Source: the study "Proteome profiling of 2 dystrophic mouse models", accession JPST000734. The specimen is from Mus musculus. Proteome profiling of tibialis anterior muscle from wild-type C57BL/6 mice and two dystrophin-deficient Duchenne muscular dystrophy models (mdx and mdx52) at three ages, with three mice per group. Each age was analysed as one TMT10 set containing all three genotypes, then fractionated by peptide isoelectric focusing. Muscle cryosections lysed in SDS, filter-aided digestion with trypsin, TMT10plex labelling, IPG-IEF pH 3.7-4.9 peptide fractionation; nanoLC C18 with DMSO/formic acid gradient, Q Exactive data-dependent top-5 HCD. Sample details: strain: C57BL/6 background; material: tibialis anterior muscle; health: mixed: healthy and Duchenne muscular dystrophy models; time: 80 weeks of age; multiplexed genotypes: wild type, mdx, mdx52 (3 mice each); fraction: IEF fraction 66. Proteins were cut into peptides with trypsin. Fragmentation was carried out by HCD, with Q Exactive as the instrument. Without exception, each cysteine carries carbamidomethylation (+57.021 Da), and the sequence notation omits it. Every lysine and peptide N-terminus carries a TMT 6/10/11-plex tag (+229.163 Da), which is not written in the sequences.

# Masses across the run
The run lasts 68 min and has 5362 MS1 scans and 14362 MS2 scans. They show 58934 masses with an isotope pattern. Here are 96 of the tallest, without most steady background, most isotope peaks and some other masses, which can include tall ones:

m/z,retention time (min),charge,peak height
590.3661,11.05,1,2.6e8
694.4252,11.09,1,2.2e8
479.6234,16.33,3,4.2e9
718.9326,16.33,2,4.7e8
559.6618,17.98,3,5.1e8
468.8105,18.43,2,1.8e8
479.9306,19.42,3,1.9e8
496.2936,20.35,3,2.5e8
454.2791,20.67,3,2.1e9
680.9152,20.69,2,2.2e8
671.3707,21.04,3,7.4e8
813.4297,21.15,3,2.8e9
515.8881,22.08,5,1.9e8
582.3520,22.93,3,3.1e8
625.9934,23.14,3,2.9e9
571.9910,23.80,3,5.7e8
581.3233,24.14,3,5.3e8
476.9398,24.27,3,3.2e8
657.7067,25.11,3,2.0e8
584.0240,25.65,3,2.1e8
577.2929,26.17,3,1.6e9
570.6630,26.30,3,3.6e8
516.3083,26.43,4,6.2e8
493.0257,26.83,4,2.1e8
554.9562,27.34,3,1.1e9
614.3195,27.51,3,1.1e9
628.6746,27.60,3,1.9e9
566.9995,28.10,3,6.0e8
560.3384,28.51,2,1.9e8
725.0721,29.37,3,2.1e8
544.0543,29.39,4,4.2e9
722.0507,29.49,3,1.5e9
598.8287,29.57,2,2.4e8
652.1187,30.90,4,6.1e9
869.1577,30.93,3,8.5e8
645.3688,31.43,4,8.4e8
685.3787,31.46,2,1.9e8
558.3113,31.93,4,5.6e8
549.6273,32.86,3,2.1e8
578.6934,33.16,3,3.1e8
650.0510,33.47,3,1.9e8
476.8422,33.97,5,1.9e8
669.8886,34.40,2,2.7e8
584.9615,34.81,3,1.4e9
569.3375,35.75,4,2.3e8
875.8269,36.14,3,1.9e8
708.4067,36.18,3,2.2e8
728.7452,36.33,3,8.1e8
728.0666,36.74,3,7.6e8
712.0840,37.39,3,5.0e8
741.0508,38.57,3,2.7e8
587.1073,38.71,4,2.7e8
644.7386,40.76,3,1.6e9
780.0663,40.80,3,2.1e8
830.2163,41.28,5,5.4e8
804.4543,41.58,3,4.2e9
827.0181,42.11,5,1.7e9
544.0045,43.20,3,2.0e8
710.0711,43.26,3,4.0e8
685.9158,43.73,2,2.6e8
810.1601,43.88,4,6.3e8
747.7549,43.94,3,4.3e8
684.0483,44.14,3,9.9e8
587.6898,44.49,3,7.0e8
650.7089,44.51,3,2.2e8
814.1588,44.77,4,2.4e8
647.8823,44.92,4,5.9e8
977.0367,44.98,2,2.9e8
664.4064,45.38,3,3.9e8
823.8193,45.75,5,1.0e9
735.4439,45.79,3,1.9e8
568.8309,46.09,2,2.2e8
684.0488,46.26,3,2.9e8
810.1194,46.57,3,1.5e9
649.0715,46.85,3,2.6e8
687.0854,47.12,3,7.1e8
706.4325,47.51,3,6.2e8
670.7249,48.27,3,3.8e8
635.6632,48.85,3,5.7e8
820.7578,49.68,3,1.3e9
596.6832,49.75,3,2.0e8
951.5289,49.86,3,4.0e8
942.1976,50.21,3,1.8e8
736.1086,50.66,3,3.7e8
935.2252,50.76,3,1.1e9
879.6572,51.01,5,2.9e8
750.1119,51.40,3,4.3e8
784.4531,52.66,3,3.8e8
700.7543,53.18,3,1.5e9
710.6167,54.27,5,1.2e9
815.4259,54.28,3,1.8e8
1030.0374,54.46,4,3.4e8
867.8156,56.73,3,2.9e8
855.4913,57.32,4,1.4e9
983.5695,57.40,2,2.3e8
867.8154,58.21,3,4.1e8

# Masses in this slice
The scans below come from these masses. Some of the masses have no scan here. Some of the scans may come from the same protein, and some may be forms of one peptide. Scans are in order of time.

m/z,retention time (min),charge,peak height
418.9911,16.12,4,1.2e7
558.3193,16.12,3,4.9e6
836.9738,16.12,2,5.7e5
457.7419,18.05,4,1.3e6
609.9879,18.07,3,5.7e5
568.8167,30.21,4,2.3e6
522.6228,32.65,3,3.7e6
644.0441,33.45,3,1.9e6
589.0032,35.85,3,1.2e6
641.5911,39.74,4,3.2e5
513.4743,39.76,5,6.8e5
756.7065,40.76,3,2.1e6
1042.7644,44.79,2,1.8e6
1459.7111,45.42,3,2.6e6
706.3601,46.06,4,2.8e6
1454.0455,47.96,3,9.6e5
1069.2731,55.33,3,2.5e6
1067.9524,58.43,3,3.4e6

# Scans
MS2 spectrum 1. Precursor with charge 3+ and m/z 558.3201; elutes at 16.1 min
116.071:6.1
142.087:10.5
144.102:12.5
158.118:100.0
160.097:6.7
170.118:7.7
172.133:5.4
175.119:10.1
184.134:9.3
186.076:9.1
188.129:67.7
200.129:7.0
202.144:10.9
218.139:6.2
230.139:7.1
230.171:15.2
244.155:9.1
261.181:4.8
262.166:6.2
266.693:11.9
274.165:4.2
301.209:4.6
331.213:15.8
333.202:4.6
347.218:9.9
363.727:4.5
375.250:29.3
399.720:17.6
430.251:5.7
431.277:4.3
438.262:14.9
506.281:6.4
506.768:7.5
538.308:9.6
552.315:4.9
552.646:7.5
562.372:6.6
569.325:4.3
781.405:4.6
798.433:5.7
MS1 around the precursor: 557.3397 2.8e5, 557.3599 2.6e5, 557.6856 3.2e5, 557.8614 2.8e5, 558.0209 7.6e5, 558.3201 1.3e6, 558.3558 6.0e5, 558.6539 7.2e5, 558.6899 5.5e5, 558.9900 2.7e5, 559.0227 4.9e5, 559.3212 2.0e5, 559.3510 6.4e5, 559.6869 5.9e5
Candidates:
1) AERPDVDEKR [0.99]
Protein: Cytoplasmic dynein 1 heavy chain 1 (Dync1h1, Q9JHU4)
Matched peaks: 399.720 (b5++), 331.213 (y3++), 230.171 (whole tag), 438.262 (y5++), 266.693 (y2++), 175.119 (y1+), 552.646 (precursor-NH3+++), 506.768 (b7++), 430.251 (b2+), 798.433 (b5+), 552.315 (precursor-H2O+++), 301.209 (b1+), 333.202 (b4-H2O++), 781.405 (b5-NH3+), 569.325 (b3-NH3+)

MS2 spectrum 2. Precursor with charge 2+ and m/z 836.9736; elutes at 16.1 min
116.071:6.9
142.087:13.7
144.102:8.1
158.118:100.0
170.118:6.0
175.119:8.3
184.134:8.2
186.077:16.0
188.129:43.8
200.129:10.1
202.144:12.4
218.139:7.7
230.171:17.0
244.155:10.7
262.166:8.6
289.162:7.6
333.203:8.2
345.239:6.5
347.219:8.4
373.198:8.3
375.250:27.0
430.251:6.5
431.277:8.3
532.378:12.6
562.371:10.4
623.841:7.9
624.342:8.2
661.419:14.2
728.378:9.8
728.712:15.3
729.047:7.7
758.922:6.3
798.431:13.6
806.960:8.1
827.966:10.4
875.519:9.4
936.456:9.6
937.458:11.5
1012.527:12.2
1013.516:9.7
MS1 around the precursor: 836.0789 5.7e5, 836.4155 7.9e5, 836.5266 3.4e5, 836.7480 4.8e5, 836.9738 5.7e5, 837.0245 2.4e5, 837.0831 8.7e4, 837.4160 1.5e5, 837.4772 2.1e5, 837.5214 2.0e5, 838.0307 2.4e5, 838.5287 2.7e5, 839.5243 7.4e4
The same neutral mass as scan 1, in a different charge state and at about the same time. The peaks in common include scan 1's b2+, b5+ and y1+.
Candidates:
1) AERPDVDEKR [0.99]
Protein: Cytoplasmic dynein 1 heavy chain 1 (Dync1h1, Q9JHU4)
Matched peaks: 230.171 (whole tag), 661.419 (y3+), 798.431 (b5+), 532.378 (y2+), 1012.527 (b7+), 827.966 (precursor-H2O++), 875.519 (y5+), 175.119 (y1+), 430.251 (b2+)

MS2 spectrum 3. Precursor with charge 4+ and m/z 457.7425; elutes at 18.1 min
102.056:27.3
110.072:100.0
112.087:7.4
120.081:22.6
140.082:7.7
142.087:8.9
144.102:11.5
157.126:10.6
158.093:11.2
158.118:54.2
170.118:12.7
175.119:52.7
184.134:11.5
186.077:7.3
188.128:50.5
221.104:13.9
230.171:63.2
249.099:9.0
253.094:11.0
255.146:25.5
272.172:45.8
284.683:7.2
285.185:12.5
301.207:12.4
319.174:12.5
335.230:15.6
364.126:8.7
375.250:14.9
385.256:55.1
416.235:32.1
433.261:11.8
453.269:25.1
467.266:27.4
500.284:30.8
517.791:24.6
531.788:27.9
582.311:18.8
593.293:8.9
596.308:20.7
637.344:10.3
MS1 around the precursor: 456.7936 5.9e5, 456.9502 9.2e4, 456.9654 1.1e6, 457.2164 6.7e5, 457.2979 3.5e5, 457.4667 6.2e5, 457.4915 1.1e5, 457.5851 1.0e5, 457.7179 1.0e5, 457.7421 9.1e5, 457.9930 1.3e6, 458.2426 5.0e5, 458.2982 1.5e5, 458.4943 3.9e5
Candidates:
1) ADCKEEHDIPR [0.99]
Protein: Inorganic pyrophosphatase 2, mitochondrial (Ppa2, Q91VM9)
Matched peaks: 110.072 (imm(H)), 230.171 (whole tag), 385.256 (y3+), 175.119 (y1+), 272.172 (y2+), 416.235 (b2+), 500.284 (y4+), 531.788 (b5++), 467.266 (b4++), 102.056 (imm(E)), 255.146 (y2-NH3+), 596.308 (b6++), 319.174 (y5++), 301.207 (b1+), 158.093 (y1-NH3+), 253.094 (int(HD)), 637.344 (y5+), 112.087 (imm(R-NH3))

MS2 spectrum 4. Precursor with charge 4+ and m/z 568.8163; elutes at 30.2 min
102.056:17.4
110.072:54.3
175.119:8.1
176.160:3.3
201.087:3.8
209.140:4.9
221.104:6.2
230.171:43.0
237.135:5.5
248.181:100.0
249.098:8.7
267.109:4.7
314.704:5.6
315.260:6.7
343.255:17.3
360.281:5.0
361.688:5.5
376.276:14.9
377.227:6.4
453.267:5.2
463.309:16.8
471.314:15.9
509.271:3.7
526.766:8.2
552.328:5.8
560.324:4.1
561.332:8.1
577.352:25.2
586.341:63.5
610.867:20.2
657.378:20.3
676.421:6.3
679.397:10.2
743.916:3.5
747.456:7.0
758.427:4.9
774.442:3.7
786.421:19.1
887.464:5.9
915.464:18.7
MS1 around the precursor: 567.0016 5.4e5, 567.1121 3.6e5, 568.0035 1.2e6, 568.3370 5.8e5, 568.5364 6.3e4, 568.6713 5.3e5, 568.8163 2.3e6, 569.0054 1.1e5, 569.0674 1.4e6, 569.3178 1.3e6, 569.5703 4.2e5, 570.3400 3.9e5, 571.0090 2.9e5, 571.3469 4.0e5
Candidates: unknown

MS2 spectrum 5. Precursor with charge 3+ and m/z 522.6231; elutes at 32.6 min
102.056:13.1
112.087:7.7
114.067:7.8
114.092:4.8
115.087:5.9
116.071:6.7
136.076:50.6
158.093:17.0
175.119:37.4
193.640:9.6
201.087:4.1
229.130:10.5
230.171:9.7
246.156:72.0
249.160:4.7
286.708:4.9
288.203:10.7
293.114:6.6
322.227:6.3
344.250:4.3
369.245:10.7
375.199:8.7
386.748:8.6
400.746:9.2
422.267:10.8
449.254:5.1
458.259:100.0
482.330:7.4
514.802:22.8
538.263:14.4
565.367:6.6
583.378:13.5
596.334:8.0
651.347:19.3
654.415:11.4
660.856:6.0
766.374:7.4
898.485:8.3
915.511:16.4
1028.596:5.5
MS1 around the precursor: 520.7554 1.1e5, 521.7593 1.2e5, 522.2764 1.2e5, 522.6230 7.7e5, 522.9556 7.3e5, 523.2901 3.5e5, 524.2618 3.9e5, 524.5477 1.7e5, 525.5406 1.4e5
Candidates:
1) RLTAEDLYEAR [0.99]
Protein: Plectin (Plec, Q9QXS1)
Matched peaks: 458.259 (b6++), 246.156 (y2+), 136.076 (imm(Y)), 175.119 (y1+), 514.802 (b7++), 651.347 (y5+), 158.093 (y1-NH3+), 915.511 (b6+), 538.263 (y4+), 583.378 (b3-NH3+), 102.056 (imm(E)), 654.415 (b4-NH3+), 229.130 (y2-NH3+), 230.171 (whole tag), 193.640 (b1++), 400.746 (b5++), 375.199 (y3+), 898.485 (b6-NH3+), 596.334 (b8++), 112.087 (imm(R-NH3)), 482.330 (b2-NH3+), 766.374 (y6+), 293.114 (int(YE)), 660.856 (b9++), 1028.596 (b7+), 449.254 (b6-H2O++), 201.087 (int(AE))

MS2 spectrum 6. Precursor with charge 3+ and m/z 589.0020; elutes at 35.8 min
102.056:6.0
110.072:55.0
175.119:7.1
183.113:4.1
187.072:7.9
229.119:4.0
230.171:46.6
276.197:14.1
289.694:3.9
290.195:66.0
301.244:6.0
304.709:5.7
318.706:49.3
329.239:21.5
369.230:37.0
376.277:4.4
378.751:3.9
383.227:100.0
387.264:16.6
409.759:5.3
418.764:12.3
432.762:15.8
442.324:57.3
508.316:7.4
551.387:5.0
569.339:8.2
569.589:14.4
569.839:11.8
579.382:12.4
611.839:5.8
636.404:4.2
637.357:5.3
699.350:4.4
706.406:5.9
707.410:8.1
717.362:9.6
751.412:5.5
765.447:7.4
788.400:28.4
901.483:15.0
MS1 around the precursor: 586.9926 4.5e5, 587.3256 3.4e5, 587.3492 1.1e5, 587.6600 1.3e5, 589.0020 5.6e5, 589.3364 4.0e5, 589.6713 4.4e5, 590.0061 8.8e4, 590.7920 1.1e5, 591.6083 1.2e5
Candidates:
1) VLHGEVIAEKD[Dehydrated]D [0.40]
2) VLHGEVIAEKDD[Dehydrated] [0.40]
3) VLHGEVIAE[Dehydrated]KDD [0.05]
Protein: Very-long-chain (3R)-3-hydroxyacyl-CoA dehydratase 1 (Hacd1, Q9QY80)
Matched peaks for the leading candidate: 383.227 (b5++), 290.195 (b3++), 442.324 (b2+), 110.072 (imm(H)), 318.706 (b4++), 230.171 (whole tag), 788.400 (y5+), 329.239 (b1+), 432.762 (b6++), 901.483 (y6+), 579.382 (b3+), 717.362 (y4+), 187.072 (int(GE)), 765.447 (b5+), 102.056 (imm(E)), 301.244 (a1+), 551.387 (a3+), 699.350 (y4-H2O+), 636.404 (b4+), 229.119 (int(EV))

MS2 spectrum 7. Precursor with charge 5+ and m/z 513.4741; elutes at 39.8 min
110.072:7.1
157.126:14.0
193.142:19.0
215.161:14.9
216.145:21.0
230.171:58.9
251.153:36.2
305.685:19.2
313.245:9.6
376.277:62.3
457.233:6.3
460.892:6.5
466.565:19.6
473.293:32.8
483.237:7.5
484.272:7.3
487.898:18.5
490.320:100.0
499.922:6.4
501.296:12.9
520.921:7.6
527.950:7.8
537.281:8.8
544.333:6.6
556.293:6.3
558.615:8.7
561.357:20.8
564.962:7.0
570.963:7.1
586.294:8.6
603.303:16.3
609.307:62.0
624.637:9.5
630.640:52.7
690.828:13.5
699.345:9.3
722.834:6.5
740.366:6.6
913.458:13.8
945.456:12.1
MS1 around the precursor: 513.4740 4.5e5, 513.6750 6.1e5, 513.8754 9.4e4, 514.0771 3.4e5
Candidates:
1) RDHM[Oxidation]EDRFEVLTDLANK [0.99]
Protein: Protein phosphatase 1L (Ppm1l, Q8BHN0)
Matched peaks: 490.320 (y2+), 376.277 (y1+), 230.171 (whole tag), 630.640 (b13+++), 251.153 (b2++), 473.293 (y2-NH3+), 561.357 (y3+), 487.898 (b9+++), 501.296 (b2+), 945.456 (b13++), 558.615 (b11+++), 520.921 (b10+++), 484.272 (b2-NH3+), 110.072 (imm(H)), 544.333 (y3-NH3+), 722.834 (b9-NH3++)

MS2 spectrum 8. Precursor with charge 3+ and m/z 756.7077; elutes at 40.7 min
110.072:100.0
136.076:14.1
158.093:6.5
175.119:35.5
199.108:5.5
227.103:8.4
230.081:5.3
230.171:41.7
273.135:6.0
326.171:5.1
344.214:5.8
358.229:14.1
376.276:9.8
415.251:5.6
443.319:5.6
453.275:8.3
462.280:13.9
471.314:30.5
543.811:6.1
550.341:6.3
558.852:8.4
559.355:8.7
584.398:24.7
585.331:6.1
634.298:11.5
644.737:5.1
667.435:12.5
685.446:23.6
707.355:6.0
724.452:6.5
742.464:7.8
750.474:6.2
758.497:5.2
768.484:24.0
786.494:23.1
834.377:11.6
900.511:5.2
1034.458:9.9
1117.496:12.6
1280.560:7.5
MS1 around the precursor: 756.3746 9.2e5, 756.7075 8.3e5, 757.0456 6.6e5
Candidates:
1) GALLTTHYM[Oxidation]AEAEALCDR picked at isotope +1 [0.99]
Protein: ABC-type organic anion transporter ABCA8B (Abca8b, Q8K440)
Matched peaks: 110.072 (imm(H)), 230.171 (whole tag), 175.119 (y1+), 471.314 (b3+), 584.398 (b4+), 768.484 (b6-H2O+), 685.446 (b5+), 786.494 (b6+), 136.076 (imm(Y)), 358.229 (b2+), 462.280 (b7++), 1117.496 (y10-CH4SO+), 667.435 (b5-H2O+), 834.377 (y7+), 634.298 (y5+), 1034.458 (y9+), 453.275 (b7-H2O++), 1280.560 (y11-CH4SO+), 158.093 (y1-NH3+), 543.811 (b8++), 443.319 (a3+), 758.497 (a6+)

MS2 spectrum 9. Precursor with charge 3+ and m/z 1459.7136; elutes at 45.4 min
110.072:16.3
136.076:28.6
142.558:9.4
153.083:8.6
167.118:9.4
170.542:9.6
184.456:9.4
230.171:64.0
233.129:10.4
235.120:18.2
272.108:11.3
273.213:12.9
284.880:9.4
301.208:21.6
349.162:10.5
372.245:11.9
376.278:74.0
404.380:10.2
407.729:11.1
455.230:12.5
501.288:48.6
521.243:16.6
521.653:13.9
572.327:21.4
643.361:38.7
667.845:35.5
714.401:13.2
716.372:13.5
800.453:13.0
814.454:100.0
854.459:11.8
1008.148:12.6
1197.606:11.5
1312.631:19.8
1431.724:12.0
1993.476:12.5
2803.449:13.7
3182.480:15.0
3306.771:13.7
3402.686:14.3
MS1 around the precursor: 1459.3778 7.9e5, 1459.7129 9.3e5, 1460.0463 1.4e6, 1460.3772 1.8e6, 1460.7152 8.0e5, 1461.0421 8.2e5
Candidates:
1) AAEAAASAYYNP[Oxidation]GNPHNVYMPTSQPPPPPYYPPEDK picked at isotope +1 [0.50]
2) AAEAAASAYYNPGNPHNVYM[Oxidation]PTSQPPPPPYYPPEDK picked at isotope +1 [0.25]
Protein: WW domain-binding protein 2 (Wbp2, P97765), if the peptide is right
Matched peaks for the leading candidate: 814.454 (y5+), 376.278 (y1+), 230.171 (whole tag), 501.288 (b3+), 643.361 (b5+), 667.845 (y9++), 136.076 (imm(Y)), 301.208 (b1+), 572.327 (b4+), 1312.631 (b11+), 235.120 (int(PH)), 521.243 (int(PPYY)), 110.072 (imm(H)), 716.372 (y10++), 714.401 (b6+), 273.213 (a1+), 455.230 (int(PPPY)), 1431.724 (y10+), 372.245 (b2+), 854.459 (b8-H2O+), 407.729 (y5++), 349.162 (int(NPH))

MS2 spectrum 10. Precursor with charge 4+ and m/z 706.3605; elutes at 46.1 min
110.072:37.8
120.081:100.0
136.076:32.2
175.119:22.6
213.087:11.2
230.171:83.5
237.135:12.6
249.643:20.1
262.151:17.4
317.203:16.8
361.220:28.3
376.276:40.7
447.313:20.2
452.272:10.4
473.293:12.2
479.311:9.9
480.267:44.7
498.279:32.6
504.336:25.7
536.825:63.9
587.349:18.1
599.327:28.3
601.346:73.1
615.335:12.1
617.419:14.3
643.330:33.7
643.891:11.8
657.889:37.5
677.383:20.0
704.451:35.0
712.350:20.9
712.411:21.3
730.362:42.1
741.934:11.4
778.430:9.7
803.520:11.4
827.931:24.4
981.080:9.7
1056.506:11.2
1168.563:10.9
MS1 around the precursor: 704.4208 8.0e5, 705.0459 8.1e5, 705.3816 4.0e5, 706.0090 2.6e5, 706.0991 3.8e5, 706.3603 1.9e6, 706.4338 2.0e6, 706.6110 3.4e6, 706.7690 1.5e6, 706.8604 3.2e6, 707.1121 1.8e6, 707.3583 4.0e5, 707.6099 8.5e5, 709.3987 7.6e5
Candidates:
1) SYYSFTGFKDPDEDLTHVSR [0.99]
Protein: T-cell activation inhibitor, mitochondrial (TCAIM, Q66JZ4)
Matched peaks: 120.081 (imm(F)), 230.171 (whole tag), 480.267 (b2+), 730.362 (b4+), 110.072 (imm(H)), 643.330 (b3+), 498.279 (y4+), 136.076 (imm(Y)), 599.327 (y5+), 361.220 (y3+), 827.931 (b10++), 175.119 (y1+), 712.411 (y6+), 712.350 (b4-H2O+), 249.643 (y4++), 677.383 (int(GFKD)), 262.151 (y2+), 317.203 (b1+), 237.135 (int(HV)), 473.293 (int(KD)), 615.335 (a3+), 213.087 (int(DP)), 1168.563 (y10+), 452.272 (a2+)

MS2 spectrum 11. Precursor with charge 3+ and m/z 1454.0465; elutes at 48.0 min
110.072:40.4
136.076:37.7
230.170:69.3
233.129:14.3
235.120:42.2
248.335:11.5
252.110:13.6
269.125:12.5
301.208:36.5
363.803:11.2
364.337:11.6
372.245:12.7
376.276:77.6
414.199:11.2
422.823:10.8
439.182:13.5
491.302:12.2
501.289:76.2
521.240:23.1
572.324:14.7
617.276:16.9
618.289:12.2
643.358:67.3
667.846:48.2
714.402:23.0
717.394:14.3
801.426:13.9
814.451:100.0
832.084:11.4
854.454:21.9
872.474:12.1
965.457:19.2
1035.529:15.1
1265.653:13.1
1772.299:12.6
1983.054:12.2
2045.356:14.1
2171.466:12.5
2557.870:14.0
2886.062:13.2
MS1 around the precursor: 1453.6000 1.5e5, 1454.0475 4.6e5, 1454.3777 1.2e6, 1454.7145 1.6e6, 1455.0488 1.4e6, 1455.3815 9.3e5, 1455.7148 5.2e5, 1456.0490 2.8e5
Candidates:
1) AAEAAASAYYNPGNPHNVYMPTSQPPPPPYYPPEDK [0.90]
Protein: WW domain-binding protein 2 (Wbp2, P97765)
Matched peaks: 814.451 (y5+), 376.276 (y1+), 501.289 (b3+), 230.170 (whole tag), 643.358 (b5+), 667.846 (y9++), 235.120 (int(PH)), 110.072 (imm(H)), 136.076 (imm(Y)), 301.208 (b1+), 521.240 (int(PPYY)), 714.402 (b6+), 854.454 (b8-H2O+), 617.276 (int(PGNPHN)), 1035.529 (b9+), 572.324 (b4+), 717.394 (y4+), 801.426 (b7+), 252.110 (int(HN)), 439.182 (int(PPED)), 372.245 (b2+), 269.125 (int(NPG)), 618.289 (int(PPPYY)), 491.302 (y2+), 872.474 (b8+), 414.199 (int(PTSQ))

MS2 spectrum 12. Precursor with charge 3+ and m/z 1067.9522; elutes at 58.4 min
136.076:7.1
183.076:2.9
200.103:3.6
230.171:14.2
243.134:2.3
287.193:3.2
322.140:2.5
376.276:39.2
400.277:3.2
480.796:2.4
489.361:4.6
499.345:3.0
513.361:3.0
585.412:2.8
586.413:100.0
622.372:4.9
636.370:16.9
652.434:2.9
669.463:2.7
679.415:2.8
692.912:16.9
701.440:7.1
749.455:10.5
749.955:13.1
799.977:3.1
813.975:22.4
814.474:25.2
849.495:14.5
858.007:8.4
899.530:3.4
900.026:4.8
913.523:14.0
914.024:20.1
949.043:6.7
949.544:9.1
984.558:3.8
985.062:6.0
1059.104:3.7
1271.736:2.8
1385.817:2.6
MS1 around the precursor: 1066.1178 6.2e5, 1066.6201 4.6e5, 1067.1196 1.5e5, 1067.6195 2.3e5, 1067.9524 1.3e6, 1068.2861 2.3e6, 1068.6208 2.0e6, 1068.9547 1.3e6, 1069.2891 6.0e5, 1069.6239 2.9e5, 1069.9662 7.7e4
Candidates:
1) GIIRPGTAFELLEAQAATGYVIDPIK [0.99]
Protein: Plectin (Plec, Q9QXS1)
Matched peaks: 586.413 (y3+), 376.276 (y1+), 814.474 (b13++ M+1), 813.975 (b13++), 914.024 (b15++ M+1), 636.370 (b10++), 692.912 (b11++), 849.495 (b14++), 230.171 (whole tag), 913.523 (b15++), 749.955 (b12++ M+1), 749.455 (b12++), 949.544 (b16++ M+1), 136.076 (imm(Y)), 701.440 (y4+), 949.043 (b16++), 985.062 (b17++ M+1), 489.361 (y2+), 984.558 (b17++), 200.103 (int(AQ)), 400.277 (b2+), 287.193 (b1+), 513.361 (b3+), 652.434 (b4-NH3+), 1271.736 (b10+), 669.463 (b4+), 322.140 (int(TGY)), 243.134 (int(EL))

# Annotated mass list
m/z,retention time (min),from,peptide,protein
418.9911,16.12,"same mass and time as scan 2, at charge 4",AERPDVDEKR,Dync1h1
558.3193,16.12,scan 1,AERPDVDEKR,Dync1h1
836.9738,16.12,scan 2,AERPDVDEKR,Dync1h1
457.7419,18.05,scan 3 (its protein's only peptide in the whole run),ADCKEEHDIPR,Ppa2 (rests on one peptide)
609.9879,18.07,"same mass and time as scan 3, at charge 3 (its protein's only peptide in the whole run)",ADCKEEHDIPR,Ppa2 (rests on one peptide)
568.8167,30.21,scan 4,unlabelled,-
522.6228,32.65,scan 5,RLTAEDLYEAR,Plec
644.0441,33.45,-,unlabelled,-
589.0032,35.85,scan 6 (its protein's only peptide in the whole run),VLHGEVIAEKD[Dehydrated]D (site uncertain),Hacd1 (rests on one peptide)
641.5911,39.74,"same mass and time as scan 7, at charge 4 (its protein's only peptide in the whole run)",RDHM[Oxidation]EDRFEVLTDLANK,Ppm1l (rests on one peptide)
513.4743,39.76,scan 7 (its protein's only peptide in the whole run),RDHM[Oxidation]EDRFEVLTDLANK,Ppm1l (rests on one peptide)
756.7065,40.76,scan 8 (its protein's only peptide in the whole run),GALLTTHYM[Oxidation]AEAEALCDR picked at isotope +1,Abca8b (rests on one peptide)
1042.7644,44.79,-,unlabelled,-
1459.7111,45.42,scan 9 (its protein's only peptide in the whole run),AAEAAASAYYNP[Oxidation]GNPHNVYMPTSQPPPPPYYPPEDK picked at isotope +1 (only a guess),"Wbp2, if the peptide is right (rests on one peptide)"
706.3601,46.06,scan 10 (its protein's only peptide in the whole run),SYYSFTGFKDPDEDLTHVSR,TCAIM (rests on one peptide)
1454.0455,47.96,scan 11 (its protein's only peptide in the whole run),AAEAAASAYYNPGNPHNVYMPTSQPPPPPYYPPEDK,Wbp2 (rests on one peptide)
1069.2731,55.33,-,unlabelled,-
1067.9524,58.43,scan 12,GIIRPGTAFELLEAQAATGYVIDPIK,Plec

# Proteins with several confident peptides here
- Scans 5 and 12: 2 peptides of Plectin (Plec, Q9QXS1). These scans cover residues 3790-3800 and 4100-4125 of its 4691 residues.